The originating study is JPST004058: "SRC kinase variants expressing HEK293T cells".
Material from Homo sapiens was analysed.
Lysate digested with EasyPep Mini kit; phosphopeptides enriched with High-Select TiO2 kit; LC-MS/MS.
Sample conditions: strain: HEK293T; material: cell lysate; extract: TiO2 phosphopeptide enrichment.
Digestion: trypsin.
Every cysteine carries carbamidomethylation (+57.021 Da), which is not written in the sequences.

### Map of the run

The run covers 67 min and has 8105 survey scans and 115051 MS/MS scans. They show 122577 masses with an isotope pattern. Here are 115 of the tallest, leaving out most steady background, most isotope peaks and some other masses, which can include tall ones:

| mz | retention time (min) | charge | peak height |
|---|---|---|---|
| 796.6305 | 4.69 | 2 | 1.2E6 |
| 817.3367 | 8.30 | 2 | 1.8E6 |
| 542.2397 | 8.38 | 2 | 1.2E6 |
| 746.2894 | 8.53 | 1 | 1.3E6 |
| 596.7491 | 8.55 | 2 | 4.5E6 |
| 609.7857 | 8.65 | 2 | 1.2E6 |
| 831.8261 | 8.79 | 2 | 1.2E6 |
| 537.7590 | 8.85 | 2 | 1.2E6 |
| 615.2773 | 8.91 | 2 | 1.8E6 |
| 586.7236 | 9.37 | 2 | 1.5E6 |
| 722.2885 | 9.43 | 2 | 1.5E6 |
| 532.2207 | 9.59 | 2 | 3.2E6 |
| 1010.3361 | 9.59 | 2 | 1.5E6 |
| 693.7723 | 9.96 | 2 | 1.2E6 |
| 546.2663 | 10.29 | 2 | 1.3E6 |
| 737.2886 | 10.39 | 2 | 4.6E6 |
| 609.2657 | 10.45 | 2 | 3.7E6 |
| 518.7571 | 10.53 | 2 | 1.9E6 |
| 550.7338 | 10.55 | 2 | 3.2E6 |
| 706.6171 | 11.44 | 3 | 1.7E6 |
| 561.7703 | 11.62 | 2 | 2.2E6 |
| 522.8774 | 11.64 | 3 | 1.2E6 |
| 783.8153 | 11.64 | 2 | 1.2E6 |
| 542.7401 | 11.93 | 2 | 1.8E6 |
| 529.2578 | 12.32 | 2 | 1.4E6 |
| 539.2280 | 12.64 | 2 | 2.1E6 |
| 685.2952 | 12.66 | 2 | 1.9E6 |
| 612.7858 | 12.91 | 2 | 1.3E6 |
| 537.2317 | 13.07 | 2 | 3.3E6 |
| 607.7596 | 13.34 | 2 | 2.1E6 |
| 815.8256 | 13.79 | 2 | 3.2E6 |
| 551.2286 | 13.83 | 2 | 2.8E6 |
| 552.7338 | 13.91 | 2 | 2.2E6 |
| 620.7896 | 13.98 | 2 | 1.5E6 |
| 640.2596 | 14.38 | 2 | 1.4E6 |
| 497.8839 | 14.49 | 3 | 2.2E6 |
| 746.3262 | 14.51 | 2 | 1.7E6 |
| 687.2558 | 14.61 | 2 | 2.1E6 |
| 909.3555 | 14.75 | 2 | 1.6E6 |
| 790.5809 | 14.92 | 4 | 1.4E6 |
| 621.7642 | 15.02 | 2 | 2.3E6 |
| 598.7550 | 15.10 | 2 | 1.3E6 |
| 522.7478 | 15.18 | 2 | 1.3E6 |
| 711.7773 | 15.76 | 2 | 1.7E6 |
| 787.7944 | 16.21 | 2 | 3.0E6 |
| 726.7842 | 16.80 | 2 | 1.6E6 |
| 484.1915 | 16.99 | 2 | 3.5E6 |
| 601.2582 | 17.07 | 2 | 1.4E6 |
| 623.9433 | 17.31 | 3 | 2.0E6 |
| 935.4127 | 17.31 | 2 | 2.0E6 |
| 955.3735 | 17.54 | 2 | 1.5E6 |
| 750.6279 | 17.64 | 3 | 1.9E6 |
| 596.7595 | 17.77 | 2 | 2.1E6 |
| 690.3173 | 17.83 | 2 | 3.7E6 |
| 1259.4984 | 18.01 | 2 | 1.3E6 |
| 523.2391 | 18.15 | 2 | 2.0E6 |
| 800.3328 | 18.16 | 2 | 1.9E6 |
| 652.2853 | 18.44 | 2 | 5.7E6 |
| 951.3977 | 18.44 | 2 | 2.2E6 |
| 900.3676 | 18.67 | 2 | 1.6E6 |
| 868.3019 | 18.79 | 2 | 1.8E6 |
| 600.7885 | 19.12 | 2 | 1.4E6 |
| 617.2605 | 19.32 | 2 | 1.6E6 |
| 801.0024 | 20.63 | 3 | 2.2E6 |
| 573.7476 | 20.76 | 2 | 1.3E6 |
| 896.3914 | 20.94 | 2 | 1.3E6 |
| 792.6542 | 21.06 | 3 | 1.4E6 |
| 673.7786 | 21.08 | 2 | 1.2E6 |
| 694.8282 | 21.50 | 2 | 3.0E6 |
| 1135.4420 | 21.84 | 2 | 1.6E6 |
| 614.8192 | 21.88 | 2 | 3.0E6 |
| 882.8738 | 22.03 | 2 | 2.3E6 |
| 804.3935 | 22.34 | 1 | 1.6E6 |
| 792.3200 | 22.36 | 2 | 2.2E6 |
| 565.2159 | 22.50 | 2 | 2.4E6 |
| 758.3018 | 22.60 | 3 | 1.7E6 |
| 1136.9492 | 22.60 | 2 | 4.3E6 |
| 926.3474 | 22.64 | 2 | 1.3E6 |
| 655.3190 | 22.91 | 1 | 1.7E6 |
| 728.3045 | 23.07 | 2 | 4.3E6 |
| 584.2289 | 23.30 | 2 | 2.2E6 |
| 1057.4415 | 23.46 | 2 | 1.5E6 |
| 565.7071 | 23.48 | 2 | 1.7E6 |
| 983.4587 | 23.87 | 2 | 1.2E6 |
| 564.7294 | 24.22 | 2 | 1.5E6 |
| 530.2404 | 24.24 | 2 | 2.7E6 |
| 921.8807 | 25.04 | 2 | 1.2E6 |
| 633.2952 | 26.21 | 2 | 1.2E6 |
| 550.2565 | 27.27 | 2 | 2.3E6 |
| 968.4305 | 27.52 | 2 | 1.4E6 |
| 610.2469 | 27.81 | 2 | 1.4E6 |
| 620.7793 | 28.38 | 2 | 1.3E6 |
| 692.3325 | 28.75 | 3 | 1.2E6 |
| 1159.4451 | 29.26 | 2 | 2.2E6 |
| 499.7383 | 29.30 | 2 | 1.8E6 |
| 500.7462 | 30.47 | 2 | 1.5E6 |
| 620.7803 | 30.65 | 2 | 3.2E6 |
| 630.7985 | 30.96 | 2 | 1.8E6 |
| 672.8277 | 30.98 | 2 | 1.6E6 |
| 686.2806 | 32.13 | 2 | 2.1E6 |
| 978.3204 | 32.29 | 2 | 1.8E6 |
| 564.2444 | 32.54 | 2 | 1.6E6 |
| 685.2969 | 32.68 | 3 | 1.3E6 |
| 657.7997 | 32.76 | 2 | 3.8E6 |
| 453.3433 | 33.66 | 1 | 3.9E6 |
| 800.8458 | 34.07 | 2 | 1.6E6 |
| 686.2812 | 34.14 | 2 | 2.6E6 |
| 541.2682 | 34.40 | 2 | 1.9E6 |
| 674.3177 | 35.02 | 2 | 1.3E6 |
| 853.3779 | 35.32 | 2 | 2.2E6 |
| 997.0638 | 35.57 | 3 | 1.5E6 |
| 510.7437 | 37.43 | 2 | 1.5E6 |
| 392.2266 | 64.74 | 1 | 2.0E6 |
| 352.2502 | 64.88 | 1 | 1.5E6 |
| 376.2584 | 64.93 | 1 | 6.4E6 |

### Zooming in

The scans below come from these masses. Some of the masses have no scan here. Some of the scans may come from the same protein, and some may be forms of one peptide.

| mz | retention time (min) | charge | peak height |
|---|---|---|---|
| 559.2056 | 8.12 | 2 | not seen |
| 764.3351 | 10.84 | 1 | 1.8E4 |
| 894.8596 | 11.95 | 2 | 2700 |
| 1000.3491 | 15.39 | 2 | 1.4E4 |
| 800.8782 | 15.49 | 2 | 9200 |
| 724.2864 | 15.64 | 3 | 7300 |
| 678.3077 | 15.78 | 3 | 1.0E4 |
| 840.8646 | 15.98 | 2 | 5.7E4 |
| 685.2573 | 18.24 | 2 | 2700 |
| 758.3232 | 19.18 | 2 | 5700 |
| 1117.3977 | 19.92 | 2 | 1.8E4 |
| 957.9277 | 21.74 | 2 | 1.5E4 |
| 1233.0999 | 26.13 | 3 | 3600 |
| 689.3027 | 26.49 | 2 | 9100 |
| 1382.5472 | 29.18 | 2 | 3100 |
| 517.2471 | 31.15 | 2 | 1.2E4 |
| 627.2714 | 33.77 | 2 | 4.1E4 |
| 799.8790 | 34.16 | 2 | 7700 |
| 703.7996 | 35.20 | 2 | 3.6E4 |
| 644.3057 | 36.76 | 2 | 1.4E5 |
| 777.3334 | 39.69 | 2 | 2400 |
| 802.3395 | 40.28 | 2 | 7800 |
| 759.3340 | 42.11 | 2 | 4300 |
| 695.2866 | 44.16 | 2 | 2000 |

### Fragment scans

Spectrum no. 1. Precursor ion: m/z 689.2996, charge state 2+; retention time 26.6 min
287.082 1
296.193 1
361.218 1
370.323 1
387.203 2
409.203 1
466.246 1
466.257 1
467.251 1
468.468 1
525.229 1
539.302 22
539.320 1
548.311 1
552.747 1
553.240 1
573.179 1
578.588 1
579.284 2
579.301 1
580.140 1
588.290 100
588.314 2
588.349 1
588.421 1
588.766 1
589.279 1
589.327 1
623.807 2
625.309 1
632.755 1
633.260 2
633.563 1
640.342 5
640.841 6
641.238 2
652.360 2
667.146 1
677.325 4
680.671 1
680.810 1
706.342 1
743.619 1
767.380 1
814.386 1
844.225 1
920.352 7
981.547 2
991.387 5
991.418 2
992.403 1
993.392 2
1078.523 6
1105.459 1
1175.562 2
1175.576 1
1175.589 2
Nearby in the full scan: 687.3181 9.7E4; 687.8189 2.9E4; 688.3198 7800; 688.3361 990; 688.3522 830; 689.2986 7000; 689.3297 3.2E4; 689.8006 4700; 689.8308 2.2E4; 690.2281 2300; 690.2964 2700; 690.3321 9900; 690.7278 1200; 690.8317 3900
Proposed peptide: LCLAY(+79.97)GGSDVSR
Estimated confidence: 0.90
Peak identities:
  361.22 y3+ +VSR
  677.33 y7+
  920.35 y8+ +Y(+79.97)
  991.39 y9+ +A
  552.75 y10++ +L
  632.76 y11++ +C
  387.20 b3+ +LCL
  633.26 y11++ isotope

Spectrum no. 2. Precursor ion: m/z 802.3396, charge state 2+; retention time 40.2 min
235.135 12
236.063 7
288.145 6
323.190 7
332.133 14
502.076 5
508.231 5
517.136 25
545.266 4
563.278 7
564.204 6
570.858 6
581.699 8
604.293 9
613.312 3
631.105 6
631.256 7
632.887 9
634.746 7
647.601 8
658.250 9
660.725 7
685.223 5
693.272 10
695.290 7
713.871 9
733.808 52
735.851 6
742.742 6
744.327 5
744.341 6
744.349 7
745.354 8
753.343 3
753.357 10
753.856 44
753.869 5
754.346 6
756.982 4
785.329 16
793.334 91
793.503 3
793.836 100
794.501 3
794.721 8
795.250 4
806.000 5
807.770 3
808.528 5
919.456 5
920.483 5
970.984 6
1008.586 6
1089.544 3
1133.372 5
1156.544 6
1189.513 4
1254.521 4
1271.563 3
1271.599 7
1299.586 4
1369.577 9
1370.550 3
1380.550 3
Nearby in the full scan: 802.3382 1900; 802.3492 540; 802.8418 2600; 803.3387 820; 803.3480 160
Proposed peptide: HPDS(+79.97)PALLY(+79.97)QFR
Estimated confidence: 0.99
Peak identities:
  693.27 y4+
  919.46 y6+ +LL
  1254.52 y9+ +S(+79.97)PA
  1369.58 y10+ +D
  733.81 y11++ +P
  517.14 b4+
  685.22 b6+ +PA
  1156.54 y9-H3PO4+
  1271.60 y10-H3PO4+
  332.13 b3-H2O+
  753.36 prec-H3PO4++
  793.33 prec-H2O++
  793.84 prec-NH3++

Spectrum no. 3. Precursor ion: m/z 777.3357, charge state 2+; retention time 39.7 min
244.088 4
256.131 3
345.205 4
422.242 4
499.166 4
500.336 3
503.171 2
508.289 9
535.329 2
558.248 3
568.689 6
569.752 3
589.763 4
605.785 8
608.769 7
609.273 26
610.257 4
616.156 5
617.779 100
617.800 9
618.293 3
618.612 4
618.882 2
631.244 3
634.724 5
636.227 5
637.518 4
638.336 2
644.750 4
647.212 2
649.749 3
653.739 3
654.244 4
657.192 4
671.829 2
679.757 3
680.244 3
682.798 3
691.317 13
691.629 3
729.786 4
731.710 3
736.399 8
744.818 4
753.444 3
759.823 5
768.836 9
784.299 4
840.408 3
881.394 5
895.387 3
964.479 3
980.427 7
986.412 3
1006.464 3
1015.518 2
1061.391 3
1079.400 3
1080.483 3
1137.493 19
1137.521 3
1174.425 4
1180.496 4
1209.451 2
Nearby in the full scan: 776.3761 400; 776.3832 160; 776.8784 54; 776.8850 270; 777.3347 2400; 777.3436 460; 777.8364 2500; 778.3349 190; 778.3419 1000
Proposed peptide: GDFPGTY(+79.97)VEYIGR
Estimated confidence: 0.95
Peak identities:
  508.29 y4+
  736.40 y6+ +VE
  1080.48 y8+ +TY(+79.97)
  1137.49 y9+ +G
  617.78 y10++ +P
  691.32 y11++ +F
  1209.45 b10+
  608.77 y10-H2O++
  609.27 y10-NH3++
  682.80 y11-NH3++
  256.13 internal PGT

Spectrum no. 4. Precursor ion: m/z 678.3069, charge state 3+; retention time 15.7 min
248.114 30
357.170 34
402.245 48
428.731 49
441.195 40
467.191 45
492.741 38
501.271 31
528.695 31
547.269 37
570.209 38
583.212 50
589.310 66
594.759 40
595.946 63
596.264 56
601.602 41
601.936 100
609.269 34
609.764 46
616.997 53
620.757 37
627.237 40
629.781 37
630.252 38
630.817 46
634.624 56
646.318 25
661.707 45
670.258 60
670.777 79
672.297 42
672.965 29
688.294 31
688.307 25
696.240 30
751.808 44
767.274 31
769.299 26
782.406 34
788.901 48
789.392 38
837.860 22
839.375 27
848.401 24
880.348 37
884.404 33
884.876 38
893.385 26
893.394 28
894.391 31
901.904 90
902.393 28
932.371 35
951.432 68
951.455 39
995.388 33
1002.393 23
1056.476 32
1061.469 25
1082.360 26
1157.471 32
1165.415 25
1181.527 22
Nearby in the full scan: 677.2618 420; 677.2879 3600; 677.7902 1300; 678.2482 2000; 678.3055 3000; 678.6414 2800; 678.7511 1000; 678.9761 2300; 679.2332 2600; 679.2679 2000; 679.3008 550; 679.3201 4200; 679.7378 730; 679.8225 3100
Proposed peptide: MVQEAEKY(+79.97)KAEDEVQR
Estimated confidence: 0.99
Peak identities:
  402.25 y3+ +VQR
  646.32 y5+ +DE
  609.27 y9++
  837.86 y13++
  901.90 y14++ +Q
  601.60 y14+++
  951.43 y15++ +V
  634.62 y15+++
  688.29 b6+
  629.78 b10++
  751.81 b12++ +ED
  893.39 y14-NH3++
  672.30 prec-H2O+++

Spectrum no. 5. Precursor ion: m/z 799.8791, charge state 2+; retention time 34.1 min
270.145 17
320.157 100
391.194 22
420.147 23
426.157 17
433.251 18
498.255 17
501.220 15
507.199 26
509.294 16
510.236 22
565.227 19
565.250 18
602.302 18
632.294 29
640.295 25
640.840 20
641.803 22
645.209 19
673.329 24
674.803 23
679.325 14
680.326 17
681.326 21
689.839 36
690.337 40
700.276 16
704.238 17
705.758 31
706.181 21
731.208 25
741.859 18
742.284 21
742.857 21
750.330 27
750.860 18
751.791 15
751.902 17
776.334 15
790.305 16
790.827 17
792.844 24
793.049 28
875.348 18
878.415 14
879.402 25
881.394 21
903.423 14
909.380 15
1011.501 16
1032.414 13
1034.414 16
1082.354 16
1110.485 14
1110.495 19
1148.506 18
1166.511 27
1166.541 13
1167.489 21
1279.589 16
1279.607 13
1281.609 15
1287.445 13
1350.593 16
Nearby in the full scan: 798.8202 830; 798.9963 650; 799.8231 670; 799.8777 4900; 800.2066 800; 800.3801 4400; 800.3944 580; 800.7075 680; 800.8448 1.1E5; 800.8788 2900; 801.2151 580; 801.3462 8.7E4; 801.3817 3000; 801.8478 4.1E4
Proposed peptide: GYVLGETSNLPS(+79.97)PGK
Estimated confidence: 0.85
Alternative assignments: anything else [0.15]
Peak identities:
  879.40 y8+
  1166.51 y11+ +GET
  1279.59 y12+ +L
  640.30 y12++
  689.84 y13++ +V
  320.16 b3+ +GYV
  433.25 b4+ +L
  1011.50 y10-H3PO4+
  1148.51 y11-H2O+
  640.84 y13-H3PO4++
  681.33 y13-NH3++
  903.42 b9-H2O+
  690.34 y13++ isotope

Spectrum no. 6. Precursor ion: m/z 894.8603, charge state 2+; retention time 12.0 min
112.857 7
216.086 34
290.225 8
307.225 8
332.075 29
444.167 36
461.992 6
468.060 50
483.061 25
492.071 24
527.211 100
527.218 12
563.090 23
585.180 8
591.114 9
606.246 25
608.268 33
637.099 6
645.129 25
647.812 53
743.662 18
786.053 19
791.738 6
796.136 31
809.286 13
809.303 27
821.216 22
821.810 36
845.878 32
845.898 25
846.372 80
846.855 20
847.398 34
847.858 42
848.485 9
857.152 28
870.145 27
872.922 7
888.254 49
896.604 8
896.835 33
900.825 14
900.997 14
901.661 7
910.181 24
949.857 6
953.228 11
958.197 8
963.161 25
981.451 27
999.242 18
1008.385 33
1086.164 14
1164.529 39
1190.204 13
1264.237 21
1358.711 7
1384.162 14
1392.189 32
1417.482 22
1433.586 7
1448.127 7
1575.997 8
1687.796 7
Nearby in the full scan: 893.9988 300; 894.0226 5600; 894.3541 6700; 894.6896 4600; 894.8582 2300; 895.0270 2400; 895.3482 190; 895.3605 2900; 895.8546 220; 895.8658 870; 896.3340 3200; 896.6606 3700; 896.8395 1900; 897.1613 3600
Proposed peptide: AEDGAT(+79.97)PSPSNET(+79.97)PKK
Estimated confidence: 0.60
Alternative assignments: AEDGAT(+79.97)PSPS(+79.97)NETPKK [0.15]; AEDGAT(+79.97)PS(+79.97)PSNETPKK [0.10]
These differ only in where the modification sits.
Peak identities (first sequence):
  1164.53 y10+
  444.17 b5+
  809.29 b8+ +T(+79.97)PS
  1417.48 b13+
  821.81 b15++ +PK
  527.21 b6-H3PO4+
  845.88 prec-H3PO4++

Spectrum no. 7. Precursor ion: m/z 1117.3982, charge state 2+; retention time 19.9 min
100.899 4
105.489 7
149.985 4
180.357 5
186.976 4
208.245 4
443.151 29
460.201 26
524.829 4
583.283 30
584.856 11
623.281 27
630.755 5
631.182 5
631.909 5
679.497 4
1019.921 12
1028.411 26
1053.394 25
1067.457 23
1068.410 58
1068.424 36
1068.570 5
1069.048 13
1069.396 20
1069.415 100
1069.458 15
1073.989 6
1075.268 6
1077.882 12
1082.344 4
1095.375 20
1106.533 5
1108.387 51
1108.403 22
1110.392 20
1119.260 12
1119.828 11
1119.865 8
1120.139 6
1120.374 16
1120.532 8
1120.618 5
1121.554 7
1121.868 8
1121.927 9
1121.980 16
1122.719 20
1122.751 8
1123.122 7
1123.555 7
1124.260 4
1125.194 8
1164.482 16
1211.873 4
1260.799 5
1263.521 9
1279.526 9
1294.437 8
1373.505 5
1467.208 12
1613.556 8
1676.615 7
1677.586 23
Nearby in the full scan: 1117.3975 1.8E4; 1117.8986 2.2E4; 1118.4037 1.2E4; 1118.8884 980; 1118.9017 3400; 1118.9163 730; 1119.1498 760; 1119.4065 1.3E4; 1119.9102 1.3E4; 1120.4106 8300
Proposed peptide: (-17.03)-QVTRDY(+79.97)DEEEQGYDS(+79.97)EK
Estimated confidence: 0.45
Alternative assignments: (-17.03)-QVTRDYDEEEQGY(+79.97)DS(+79.97)EK [0.15]; anything else [0.40]
These differ only in where the modification sits.
Peak identities (first sequence):
  443.15 y3+ +S(+79.97)EK
  583.28 b5+
  1676.62 b13+
  460.20 y4-H3PO4+
  1068.41 prec-H3PO4++
  1108.39 prec-H2O++

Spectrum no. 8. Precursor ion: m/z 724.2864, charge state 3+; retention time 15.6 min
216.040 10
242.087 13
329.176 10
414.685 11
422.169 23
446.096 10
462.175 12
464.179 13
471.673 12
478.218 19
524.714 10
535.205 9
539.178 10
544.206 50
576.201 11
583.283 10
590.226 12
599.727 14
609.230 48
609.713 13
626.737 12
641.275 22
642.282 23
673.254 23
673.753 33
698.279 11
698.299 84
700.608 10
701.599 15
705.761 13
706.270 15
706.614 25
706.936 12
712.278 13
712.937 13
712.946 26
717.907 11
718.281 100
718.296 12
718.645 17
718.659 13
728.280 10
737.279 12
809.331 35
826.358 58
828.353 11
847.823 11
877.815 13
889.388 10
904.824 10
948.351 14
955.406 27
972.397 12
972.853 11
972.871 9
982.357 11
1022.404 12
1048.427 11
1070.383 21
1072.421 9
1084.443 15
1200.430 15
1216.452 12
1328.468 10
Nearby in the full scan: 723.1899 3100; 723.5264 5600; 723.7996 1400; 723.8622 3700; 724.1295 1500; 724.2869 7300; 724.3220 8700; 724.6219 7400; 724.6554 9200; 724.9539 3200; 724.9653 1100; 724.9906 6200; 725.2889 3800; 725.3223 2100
Proposed peptide: QVTRDY(+79.97)DEEEQGYDSEK
Estimated confidence: 0.99
Peak identities:
  478.22 y4+
  641.28 y5+ +Y
  698.30 y6+ +G
  826.36 y7+ +Q
  955.41 y8+ +E
  1084.44 y9+ +E
  329.18 b3+ +QVT
  422.17 b6++ +RDY(+79.97)
  544.21 b8++ +DE
  1216.45 b9+ +E
  673.25 b10++ +E
  737.28 b11++ +Q
  904.82 b14++ +GYD
  948.35 b15++ +S
  809.33 y7-NH3+
  583.28 b5-NH3+
  1070.38 b8-NH3+
  535.21 b8-H2O++
  599.73 b9-H2O++
  1328.47 b10-NH3+
  728.28 b11-H2O++
  718.28 prec-H2O+++
  464.18 internal QGYD
  673.75 b10++ isotope

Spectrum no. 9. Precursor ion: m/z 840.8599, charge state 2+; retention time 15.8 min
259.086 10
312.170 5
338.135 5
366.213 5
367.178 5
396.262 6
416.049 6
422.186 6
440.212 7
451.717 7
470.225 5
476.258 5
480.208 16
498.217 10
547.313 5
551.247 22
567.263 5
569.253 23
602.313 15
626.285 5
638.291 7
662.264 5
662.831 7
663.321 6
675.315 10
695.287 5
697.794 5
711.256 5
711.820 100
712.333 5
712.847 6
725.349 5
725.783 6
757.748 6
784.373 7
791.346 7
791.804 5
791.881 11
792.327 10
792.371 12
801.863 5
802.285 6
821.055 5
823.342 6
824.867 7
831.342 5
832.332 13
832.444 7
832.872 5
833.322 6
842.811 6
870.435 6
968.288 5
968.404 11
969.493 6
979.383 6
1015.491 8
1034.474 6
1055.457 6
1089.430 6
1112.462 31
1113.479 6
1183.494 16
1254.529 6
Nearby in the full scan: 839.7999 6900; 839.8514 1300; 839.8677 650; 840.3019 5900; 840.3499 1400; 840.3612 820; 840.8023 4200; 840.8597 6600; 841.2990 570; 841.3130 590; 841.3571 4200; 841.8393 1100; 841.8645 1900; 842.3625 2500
Proposed peptide: EEPAAAGSGAAS(+79.97)PSAAEK
Estimated confidence: 0.90
Peak identities:
  602.31 y6+
  968.40 y10+
  1112.46 y12+ +GS
  1183.49 y13+ +A
  1254.53 y14+ +A
  711.82 y16++ +PA
  498.22 b5+
  569.25 b6+ +A
  626.29 b7+ +G
  870.44 y10-H3PO4+
  662.83 y16-H3PO4++
  338.14 b3-H2O+
  480.21 b5-H2O+
  551.25 b6-H2O+
  695.29 b8-H2O+
  823.34 b10-H2O+
  470.23 a5+
  791.88 prec-H3PO4++
  832.33 prec-NH3++

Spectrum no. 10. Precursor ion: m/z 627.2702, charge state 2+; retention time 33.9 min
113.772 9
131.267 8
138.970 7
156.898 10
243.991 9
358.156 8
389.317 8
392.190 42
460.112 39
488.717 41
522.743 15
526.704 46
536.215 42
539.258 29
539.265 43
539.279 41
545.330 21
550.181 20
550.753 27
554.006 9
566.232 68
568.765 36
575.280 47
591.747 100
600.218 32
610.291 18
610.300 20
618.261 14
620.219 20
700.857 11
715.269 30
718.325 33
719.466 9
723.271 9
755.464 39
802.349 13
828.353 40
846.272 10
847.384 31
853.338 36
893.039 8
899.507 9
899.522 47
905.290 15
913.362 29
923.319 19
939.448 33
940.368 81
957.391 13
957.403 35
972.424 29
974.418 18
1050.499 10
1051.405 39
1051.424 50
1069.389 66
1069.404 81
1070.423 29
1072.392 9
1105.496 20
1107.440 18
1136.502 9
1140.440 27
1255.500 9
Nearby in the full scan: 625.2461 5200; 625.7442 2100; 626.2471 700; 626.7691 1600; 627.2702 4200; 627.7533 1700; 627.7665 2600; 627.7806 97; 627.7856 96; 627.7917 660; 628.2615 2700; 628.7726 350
Proposed peptide: ALESY(+79.97)AFNMK
Estimated confidence: 0.99
Peak identities:
  392.19 y3+ +NMK
  539.27 y4+ +F
  610.30 y5+ +A
  853.34 y6+ +Y(+79.97)
  940.37 y7+ +S
  1069.40 y8+ +E
  591.75 y9++ +L
  715.27 b6+
  1107.44 b9+ +FNM
  923.32 y7-NH3+
  1051.41 y8-H2O+
  526.70 y8-NH3++
  618.26 prec-H2O++
  460.11 internal ESY(+79.97)

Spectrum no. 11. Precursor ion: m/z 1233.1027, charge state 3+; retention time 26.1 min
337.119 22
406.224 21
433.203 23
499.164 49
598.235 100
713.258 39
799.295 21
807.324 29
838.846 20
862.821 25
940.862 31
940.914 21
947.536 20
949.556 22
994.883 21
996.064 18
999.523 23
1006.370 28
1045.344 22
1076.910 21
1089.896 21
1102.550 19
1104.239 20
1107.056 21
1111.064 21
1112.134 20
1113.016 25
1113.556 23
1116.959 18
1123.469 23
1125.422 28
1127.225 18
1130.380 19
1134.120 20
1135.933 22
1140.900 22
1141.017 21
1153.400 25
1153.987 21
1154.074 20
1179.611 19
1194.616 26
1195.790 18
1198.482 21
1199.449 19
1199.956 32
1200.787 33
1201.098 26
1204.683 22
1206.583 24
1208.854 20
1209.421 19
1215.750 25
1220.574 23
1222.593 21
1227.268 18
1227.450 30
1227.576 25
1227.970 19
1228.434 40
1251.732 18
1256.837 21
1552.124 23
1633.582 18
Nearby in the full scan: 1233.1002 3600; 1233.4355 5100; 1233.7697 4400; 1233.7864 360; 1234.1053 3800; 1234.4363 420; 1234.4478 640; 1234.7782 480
Proposed peptide: (-17.03)-QEEEVDY(+79.97)ESEEEEEREGEENDDEDMQEER
Estimated confidence: 0.70
Alternative assignments: (-17.03)-QEEEVDYES(+79.97)EEEEEREGEENDDEDMQEER [0.20]
These differ only in where the modification sits.
Peak identities (first sequence):
  433.20 y3+ +EER
  807.32 y6+ +DMQ
  862.82 y14++
  940.86 y15++ +R
  499.16 b4+
  598.24 b5+ +V
  713.26 b6+ +D
  1209.42 b19++
  1125.42 y18-H2O++
  1227.45 prec-NH3+++

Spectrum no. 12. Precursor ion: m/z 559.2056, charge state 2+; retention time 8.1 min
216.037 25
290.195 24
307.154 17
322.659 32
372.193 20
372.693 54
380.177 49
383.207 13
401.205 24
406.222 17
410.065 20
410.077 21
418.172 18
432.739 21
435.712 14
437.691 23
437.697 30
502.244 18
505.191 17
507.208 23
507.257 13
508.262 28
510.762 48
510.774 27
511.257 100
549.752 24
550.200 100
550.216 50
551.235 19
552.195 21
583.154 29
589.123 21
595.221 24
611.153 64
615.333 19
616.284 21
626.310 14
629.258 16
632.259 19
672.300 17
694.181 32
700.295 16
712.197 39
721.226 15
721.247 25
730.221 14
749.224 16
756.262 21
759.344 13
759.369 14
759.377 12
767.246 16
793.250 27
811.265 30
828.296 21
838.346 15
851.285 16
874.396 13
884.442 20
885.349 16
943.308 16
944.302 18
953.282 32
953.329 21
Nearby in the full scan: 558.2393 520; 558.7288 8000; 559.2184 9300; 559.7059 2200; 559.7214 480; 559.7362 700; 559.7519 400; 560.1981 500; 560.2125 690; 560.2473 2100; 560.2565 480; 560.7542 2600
Proposed peptide: Y(+79.97)DDHTVCK
Estimated confidence: 0.99
Peak identities:
  507.26 y4+
  322.66 y5++ +H
  759.34 y6+ +D
  380.18 y6++
  437.69 y7++ +D
  611.15 b4+
  712.20 b5+ +T
  811.27 b6+ +V
  626.31 y5-H2O+
  694.18 b5-H2O+
  793.25 b6-H2O+
  953.28 b7-H2O+
  583.15 a4+
  550.20 prec-H2O++

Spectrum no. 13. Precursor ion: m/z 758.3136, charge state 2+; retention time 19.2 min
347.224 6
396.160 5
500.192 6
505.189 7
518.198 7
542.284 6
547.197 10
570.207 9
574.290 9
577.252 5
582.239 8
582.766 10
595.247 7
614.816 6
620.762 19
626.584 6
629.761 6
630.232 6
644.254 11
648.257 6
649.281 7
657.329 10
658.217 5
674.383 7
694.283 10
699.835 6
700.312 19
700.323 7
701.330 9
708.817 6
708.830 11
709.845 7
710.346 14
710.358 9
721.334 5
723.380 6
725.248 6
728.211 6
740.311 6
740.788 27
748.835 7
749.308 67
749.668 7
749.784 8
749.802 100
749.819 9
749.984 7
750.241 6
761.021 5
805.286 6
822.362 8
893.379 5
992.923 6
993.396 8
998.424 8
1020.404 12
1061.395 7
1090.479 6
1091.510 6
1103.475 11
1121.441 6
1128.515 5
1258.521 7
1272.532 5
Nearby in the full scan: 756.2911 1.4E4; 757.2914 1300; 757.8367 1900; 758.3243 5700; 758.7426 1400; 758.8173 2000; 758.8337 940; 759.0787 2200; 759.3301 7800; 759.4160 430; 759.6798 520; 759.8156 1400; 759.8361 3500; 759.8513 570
Proposed peptide: QEHTELMEQY(+79.97)K
Estimated confidence: 0.99
Peak identities:
  518.20 y3+ +QY(+79.97)K
  1020.40 y7+
  1121.44 y8+ +T
  1258.52 y9+ +H
  629.76 y9++
  694.28 y10++ +E
  998.42 b8+
  500.19 y3-H2O+
  620.76 y9-H2O++
  749.31 prec-H2O++
  749.80 prec-NH3++

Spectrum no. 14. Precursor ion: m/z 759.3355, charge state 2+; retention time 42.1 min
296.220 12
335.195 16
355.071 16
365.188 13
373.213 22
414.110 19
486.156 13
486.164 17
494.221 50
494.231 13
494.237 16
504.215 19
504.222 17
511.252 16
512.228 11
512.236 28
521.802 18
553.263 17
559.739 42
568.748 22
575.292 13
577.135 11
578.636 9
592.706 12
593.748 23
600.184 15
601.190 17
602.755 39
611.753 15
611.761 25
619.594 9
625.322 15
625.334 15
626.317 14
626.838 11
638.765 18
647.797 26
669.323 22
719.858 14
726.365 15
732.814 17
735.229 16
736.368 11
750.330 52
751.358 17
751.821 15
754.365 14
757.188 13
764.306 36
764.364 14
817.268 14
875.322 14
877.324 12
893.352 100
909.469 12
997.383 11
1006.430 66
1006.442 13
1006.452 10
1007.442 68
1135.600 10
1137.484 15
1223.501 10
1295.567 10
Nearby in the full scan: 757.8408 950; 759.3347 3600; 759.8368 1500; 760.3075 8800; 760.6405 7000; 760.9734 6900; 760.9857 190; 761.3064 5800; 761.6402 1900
Proposed peptide: (-17.03)-QLASELEY(+79.97)DMKK
Estimated confidence: 0.90
Peak identities:
  764.31 y5+
  893.35 y6+ +E
  1006.43 y7+ +L
  611.75 y9++ +SE
  512.24 b5+
  625.32 b6+ +L
  754.37 b7+ +E
  997.38 b8+ +Y(+79.97)
  875.32 y6-H2O+
  602.76 y9-H2O++
  638.77 y10-NH3++
  365.19 b4-H2O+
  494.22 b5-H2O+
  726.37 a7+
  750.33 prec-H2O++
  486.16 internal LEY(+79.97)
  601.19 internal LEY(+79.97)D
  1007.44 y7+ isotope

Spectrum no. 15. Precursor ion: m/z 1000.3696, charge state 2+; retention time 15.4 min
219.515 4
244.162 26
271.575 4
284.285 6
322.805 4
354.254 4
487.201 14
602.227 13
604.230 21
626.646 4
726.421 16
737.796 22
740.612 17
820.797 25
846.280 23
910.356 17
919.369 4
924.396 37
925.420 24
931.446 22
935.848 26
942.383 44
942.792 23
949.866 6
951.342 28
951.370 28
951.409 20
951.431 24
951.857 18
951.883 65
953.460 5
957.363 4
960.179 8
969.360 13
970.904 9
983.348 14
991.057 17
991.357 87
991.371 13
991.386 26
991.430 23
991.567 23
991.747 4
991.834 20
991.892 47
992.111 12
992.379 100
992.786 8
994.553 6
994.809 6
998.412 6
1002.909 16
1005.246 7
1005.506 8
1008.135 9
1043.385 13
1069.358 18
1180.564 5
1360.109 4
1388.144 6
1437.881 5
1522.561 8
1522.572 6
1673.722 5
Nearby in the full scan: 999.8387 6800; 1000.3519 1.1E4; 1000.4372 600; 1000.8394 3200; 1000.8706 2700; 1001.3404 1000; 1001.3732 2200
Proposed peptide: EHPDPGS(+79.97)KDPEEDY(+79.97)PK
Estimated confidence: 0.90
Peak identities:
  244.16 y2+ +PK
  487.20 y3+ +Y(+79.97)
  602.23 y4+ +D
  957.36 y7+ +PEE
  935.85 y15++
  1043.39 b9+
  910.36 b8-H2O+
  951.37 prec-H3PO4++
  991.37 prec-H2O++

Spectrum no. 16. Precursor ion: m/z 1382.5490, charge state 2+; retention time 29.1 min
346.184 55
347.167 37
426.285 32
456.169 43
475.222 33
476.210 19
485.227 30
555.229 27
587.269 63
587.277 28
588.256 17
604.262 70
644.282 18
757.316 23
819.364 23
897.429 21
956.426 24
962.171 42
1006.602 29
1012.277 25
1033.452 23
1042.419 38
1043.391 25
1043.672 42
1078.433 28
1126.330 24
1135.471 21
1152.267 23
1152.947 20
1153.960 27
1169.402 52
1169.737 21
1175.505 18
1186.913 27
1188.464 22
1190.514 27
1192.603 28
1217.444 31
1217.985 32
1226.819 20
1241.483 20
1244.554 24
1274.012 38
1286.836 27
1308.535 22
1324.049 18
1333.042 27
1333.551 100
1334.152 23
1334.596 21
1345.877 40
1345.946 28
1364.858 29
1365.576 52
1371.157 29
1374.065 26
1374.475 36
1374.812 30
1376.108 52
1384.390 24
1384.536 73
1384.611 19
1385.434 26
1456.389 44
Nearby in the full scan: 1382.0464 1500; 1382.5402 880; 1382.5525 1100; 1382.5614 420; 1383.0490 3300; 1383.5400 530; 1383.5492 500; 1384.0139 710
Proposed peptide: DTLEGAGDTSEVMDTQAGS(+79.97)VDEENGR via the M+1 peak
Estimated confidence: 0.45
Alternative assignments: DTLEGAGDTSEVMDT(+79.97)QAGSVDEENGR via the M+1 peak [0.45]
These differ only in where the modification sits.
Peak identities (first sequence):
  346.18 y3+ +NGR
  475.22 y4+ +E
  604.26 y5+ +E
  1241.48 y11+
  1152.95 y22++
  1274.01 y24++ +LE
  587.27 b6+
  644.28 b7+ +G
  1175.51 b12+
  1244.55 y12-H3PO4+
  1333.04 prec-H3PO4++
  1333.55 prec-H3PO4++ isotope

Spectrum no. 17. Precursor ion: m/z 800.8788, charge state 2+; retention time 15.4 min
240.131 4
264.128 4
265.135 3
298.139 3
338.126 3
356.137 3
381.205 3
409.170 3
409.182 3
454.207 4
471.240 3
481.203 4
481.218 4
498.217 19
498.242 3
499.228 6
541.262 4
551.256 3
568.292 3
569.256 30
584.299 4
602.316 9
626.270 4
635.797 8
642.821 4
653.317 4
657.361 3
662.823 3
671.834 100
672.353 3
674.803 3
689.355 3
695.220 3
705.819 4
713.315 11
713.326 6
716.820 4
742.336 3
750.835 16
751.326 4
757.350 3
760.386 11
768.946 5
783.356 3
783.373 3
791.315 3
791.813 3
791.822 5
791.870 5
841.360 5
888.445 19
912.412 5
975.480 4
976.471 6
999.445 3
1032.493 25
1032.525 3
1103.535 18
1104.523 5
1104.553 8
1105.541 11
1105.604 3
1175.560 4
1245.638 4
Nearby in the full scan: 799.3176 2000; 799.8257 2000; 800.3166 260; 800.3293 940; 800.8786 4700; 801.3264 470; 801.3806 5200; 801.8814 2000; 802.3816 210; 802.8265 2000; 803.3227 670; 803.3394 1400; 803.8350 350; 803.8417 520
Against scan 9, this peptide measures about 79.96 Da lighter. The peaks in common include that scan's b5+, b6+, b7+ and y6+. Moved by the same mass, divided by the ion's charge: that scan's y10+ to 888.45, y12+ to 1032.49, y13+ to 1103.54, y16++ to 671.83.
Proposed peptide: EEPAAAGSGAASPSAAEK
Estimated confidence: 0.90
Peak identities:
  602.32 y6+
  689.36 y7+ +S
  760.39 y8+ +A
  888.45 y10+ +GA
  975.48 y11+ +S
  1032.49 y12+ +G
  1103.54 y13+ +A
  671.83 y16++ +PAA
  498.22 b5+
  569.26 b6+ +A
  626.27 b7+ +G
  713.32 b8+ +S
  841.36 b10+ +GA
  912.41 b11+ +A
  999.45 b12+ +S
  584.30 y6-H2O+
  662.82 y16-H2O++
  409.17 b4-H2O+
  551.26 b6-H2O+
  541.26 a6+
  791.87 prec-H2O++
  298.14 internal EPA

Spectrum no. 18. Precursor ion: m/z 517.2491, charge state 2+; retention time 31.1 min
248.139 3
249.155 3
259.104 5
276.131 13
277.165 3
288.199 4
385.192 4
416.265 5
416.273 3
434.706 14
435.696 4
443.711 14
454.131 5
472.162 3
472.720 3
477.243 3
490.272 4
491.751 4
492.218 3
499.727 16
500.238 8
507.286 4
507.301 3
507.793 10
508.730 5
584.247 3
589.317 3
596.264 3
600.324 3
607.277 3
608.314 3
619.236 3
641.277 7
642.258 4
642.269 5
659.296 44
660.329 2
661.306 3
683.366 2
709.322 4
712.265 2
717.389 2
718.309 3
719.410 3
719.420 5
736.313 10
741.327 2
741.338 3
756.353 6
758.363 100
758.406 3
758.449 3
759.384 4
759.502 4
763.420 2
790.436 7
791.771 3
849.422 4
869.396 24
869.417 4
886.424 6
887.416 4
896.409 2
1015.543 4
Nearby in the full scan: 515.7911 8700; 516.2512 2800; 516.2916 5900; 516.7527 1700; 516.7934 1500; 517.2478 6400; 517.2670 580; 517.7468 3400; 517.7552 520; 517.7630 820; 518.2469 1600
Proposed peptide: FQVY(+79.97)QLR
Estimated confidence: 0.99
Peak identities:
  288.20 y2+ +LR
  416.27 y3+ +Q
  659.30 y4+ +Y(+79.97)
  758.36 y5+ +V
  886.42 y6+ +Q
  443.71 y6++
  276.13 b2+ +FQ
  642.27 y4-NH3+
  741.34 y5-NH3+
  869.40 y6-NH3+
  259.10 b2-NH3+
  248.14 a2+
  508.73 prec-NH3++
  584.25 internal VY(+79.97)QL

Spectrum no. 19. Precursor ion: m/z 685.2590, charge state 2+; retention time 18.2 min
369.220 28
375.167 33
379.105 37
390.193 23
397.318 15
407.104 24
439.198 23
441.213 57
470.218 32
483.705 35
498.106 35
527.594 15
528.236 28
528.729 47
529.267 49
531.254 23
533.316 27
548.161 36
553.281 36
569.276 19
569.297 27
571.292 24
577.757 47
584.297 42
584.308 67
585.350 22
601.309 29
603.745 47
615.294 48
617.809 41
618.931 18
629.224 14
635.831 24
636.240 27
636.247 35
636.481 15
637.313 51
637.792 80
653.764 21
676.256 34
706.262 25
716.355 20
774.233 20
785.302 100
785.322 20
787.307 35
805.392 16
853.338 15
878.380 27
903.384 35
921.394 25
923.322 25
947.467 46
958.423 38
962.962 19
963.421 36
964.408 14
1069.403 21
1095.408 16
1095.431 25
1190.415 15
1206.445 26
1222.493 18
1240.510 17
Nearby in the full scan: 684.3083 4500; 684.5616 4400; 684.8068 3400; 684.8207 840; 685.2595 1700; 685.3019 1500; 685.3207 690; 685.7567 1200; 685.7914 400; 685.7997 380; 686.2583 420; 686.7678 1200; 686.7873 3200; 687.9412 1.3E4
Proposed peptide: YY(+79.97)SCFQEHR
Estimated confidence: 0.90
Peak identities:
  441.21 y3+ +EHR
  569.28 y4+ +Q
  716.36 y5+ +F
  963.42 y7+ +SC
  1206.45 y8+ +Y(+79.97)
  407.10 b2+ +YY(+79.97)
  379.11 a2+
  676.26 prec-H2O++

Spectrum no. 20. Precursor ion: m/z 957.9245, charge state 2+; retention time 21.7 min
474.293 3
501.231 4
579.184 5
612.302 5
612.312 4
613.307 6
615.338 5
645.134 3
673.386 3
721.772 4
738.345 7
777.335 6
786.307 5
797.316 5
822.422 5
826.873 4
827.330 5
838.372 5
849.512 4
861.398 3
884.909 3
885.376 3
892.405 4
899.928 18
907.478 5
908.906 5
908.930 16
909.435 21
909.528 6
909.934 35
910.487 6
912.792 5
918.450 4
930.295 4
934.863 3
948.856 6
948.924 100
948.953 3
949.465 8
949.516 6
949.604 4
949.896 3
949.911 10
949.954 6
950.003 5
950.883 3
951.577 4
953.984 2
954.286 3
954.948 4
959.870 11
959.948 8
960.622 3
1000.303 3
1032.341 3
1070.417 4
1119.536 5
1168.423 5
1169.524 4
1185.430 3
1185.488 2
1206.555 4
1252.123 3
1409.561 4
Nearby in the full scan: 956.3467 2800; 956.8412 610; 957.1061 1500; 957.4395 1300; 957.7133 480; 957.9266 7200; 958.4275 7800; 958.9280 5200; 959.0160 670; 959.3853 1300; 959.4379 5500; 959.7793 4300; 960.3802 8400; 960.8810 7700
Proposed peptide: ERGSS(+79.97)LSGTDDGAQEVVK
Estimated confidence: 0.45
Alternative assignments: ERGSSLS(+79.97)GTDDGAQEVVK [0.25]; ERGS(+79.97)SLSGTDDGAQEVVK [0.15]
These differ only in where the modification sits.
Peak identities (first sequence):
  474.29 y4+
  673.39 y6+ +AQ
  797.32 b7+
  1070.42 b10+ +GTD
  1185.43 b11+ +D
  884.91 y17-NH3++
  579.18 b5-H2O+
  612.31 b6-H3PO4+
  1168.42 b11-NH3+
  908.93 prec-H3PO4++
  948.92 prec-H2O++
  909.44 prec-H3PO4++ isotope
  909.93 prec-H3PO4++ 2nd isotope

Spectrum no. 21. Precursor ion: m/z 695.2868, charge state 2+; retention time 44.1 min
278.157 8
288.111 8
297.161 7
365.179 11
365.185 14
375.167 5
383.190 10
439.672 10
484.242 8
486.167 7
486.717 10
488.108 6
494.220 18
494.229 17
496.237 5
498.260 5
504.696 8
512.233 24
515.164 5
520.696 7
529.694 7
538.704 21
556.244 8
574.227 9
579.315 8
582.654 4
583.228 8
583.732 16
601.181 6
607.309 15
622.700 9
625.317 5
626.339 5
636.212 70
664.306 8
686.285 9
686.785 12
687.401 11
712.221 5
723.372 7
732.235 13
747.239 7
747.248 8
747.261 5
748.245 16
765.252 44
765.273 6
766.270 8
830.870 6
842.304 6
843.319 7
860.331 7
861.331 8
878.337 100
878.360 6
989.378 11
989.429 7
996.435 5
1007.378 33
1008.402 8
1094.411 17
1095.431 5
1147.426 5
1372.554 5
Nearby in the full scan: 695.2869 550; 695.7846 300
Compared with scan 14, the neutral mass is about 128.10 Da lighter. The peaks in common include that scan's b5+ and b6+. Shifted by that mass: scan 14's y5+ to 636.21 (y4+ here), y6+ to 765.25 (y5+ here), y7+ to 878.34 (y6+ here).
Proposed peptide: (-17.03)-QLASELEY(+79.97)DMK
Estimated confidence: 0.99
Peak identities:
  636.21 y4+
  765.25 y5+ +E
  878.34 y6+ +L
  439.67 y6++
  1007.38 y7+ +E
  1094.41 y8+ +S
  583.23 y9++ +A
  383.19 b4+
  512.23 b5+ +E
  625.32 b6+ +L
  375.17 y3-H2O+
  747.24 y5-H2O+
  860.33 y6-H2O+
  538.70 y8-H2O++
  574.23 y9-H2O++
  365.19 b4-H2O+
  494.23 b5-H2O+
  607.31 b6-H2O+
  484.24 a5+
  686.29 prec-H2O++
  486.17 internal LEY(+79.97)
  488.11 internal EY(+79.97)D
  686.79 prec-H2O++ isotope

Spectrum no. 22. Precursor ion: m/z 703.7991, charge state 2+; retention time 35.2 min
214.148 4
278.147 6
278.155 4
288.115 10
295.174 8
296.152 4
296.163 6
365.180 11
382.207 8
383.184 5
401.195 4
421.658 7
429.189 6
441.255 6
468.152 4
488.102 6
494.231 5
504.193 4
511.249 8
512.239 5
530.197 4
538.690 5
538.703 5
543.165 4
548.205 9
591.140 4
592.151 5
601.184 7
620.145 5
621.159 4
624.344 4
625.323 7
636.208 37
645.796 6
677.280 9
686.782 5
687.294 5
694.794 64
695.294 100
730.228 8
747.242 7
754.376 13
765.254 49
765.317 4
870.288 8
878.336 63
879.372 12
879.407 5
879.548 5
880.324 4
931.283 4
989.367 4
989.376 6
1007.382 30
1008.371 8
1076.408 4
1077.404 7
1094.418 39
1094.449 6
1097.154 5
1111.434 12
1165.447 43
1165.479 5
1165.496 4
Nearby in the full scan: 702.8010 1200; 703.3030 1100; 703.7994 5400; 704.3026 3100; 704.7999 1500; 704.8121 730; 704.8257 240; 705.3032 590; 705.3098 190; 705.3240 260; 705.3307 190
Compared with scan 21, this peptide measures about 17.02 Da heavier. Shared peaks include scan 21's y4+, y5+, y6+, y7+ and y8+.
Proposed peptide: QLASELEY(+79.97)DMK
Estimated confidence: 0.99
Peak identities:
  278.16 y2+ +MK
  636.21 y4+ +Y(+79.97)D
  765.25 y5+ +E
  878.34 y6+ +L
  1007.38 y7+ +E
  504.19 y7++
  1094.42 y8+ +S
  1165.45 y9+ +A
  747.24 y5-H2O+
  989.37 y7-H2O+
  1076.41 y8-H2O+
  538.70 y8-H2O++
  295.17 b3-H2O+
  296.16 b3-NH3+
  382.21 b4-H2O+
  511.25 b5-H2O+
  512.24 b5-NH3+
  624.34 b6-H2O+
  625.32 b6-NH3+
  1111.43 b9-H2O+
  694.79 prec-H2O++
  695.29 prec-NH3++

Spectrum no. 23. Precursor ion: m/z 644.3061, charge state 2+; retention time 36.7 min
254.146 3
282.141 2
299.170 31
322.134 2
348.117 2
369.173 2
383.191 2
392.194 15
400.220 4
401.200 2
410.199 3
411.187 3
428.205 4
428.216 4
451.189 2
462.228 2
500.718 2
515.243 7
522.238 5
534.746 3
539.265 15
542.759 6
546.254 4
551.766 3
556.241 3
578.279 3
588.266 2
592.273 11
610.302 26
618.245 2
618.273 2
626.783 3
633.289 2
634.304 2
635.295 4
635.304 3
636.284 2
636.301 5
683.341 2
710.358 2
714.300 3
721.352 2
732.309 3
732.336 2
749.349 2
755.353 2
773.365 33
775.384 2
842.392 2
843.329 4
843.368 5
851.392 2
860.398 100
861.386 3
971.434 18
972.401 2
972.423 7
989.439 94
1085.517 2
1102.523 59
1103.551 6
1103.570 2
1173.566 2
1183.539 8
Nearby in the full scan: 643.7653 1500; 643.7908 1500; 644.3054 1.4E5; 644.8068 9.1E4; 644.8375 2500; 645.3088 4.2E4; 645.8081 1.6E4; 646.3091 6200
Against scan 10, the neutral mass is about 34.07 Da heavier. Recurring here: that scan's y3+, y4+ and y5+. Shifted by that mass: scan 10's b6+ to 749.35 (b7+ here).
Proposed peptide: NALESYAFNMK
Estimated confidence: 0.99
Peak identities:
  392.19 y3+ +NMK
  539.27 y4+ +F
  610.30 y5+ +A
  773.37 y6+ +Y
  860.40 y7+ +S
  989.44 y8+ +E
  1102.52 y9+ +L
  551.77 y9++
  1173.57 y10+ +A
  299.17 b3+ +NAL
  428.22 b4+ +E
  515.24 b5+ +S
  749.35 b7+ +YA
  522.24 y4-NH3+
  842.39 y7-H2O+
  843.37 y7-NH3+
  971.43 y8-H2O+
  542.76 y9-H2O++
  578.28 y10-H2O++
  282.14 b3-NH3+
  411.19 b4-NH3+
  400.22 a4+
  721.35 a7+
  635.30 prec-H2O++

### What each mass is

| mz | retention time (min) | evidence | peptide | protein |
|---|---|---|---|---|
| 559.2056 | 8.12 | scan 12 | Y(+79.97)DDHTVCK | IP6K1 |
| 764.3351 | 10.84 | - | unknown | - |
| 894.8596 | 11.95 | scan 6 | AEDGAT(+79.97)PSPSNET(+79.97)PKK (site uncertain) | MARCKS |
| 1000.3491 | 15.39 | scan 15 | EHPDPGS(+79.97)KDPEEDY(+79.97)PK | ASH2L |
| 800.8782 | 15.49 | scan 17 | EEPAAAGSGAASPSAAEK | MARCKS |
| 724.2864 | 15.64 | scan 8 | QVTRDY(+79.97)DEEEQGYDSEK | SRSF11 |
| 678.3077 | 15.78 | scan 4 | MVQEAEKY(+79.97)KAEDEVQR | HSPA1A |
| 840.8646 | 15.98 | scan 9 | EEPAAAGSGAAS(+79.97)PSAAEK | MARCKS |
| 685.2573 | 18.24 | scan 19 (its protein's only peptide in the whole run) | YY(+79.97)SCFQEHR | ZNF618 (rests on one peptide) |
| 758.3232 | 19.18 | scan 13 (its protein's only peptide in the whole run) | QEHTELMEQY(+79.97)K | CALCOCO1 (rests on one peptide) |
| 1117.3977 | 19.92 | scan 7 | (-17.03)-QVTRDY(+79.97)DEEEQGYDS(+79.97)EK (only a guess) | SRSF11, if the peptide is right |
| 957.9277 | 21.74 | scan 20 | ERGSS(+79.97)LSGTDDGAQEVVK (site uncertain) | ARFGEF2 |
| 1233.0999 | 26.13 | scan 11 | (-17.03)-QEEEVDY(+79.97)ESEEEEEREGEENDDEDMQEER (site uncertain) | POLR1A |
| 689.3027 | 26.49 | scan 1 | LCLAY(+79.97)GGSDVSR | ACTR8 |
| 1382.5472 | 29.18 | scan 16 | DTLEGAGDTSEVMDTQAGS(+79.97)VDEENGR via the M+1 peak (site uncertain) | ASH2L |
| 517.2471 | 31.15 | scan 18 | FQVY(+79.97)QLR | POLR1A |
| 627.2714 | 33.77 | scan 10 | ALESY(+79.97)AFNMK | HSPA1A (or a close relative) |
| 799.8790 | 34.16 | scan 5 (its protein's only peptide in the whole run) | GYVLGETSNLPS(+79.97)PGK | SPRTN (rests on one peptide) |
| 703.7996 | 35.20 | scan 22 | QLASELEY(+79.97)DMK | NCAPD3 |
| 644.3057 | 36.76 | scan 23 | NALESYAFNMK | HSPA1A (or a close relative) |
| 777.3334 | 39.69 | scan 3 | GDFPGTY(+79.97)VEYIGR | PIK3R1 |
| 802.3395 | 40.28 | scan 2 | HPDS(+79.97)PALLY(+79.97)QFR | ACTR8 |
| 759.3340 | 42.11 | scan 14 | (-17.03)-QLASELEY(+79.97)DMKK | NCAPD3 |
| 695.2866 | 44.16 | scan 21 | (-17.03)-QLASELEY(+79.97)DMK | NCAPD3 |

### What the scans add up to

- Scans 1 and 2: 2 peptides of Actin-related protein 8 (ACTR8, Q9H981). These scans cover residues 305-316 and 369-380 of its 624 residues.
- Scans 4, 10 and 23: 3 peptides of Heat shock 70 kDa protein 1A (HSPA1A, P0DMV8). These scans cover residues 518-533 and 540-550 of its 641 residues. 2 of the peptides could also come from a close relative.
- Scans 6, 9 and 17: 2 peptides of Myristoylated alanine-rich C-kinase substrate (MARCKS, P29966). These scans cover residues 70-87 and 138-153 of its 332 residues.
- Scans 11 and 18: 2 peptides of DNA-directed RNA polymerase I subunit RPA1 (POLR1A, O95602). These scans cover residues 1312-1318 and 1421-1449 of its 1720 residues.
- Scans 14, 21 and 22: 2 peptides of Condensin-2 complex subunit D3 (NCAPD3, P42695). These scans cover residues 1247-1258 of its 1498 residues.
- Scans 15 and 16: 2 peptides of Set1/Ash2 histone methyltransferase complex subunit ASH2 (ASH2L, Q9UBL3). These scans cover residues 83-108 and 238-253 of its 628 residues.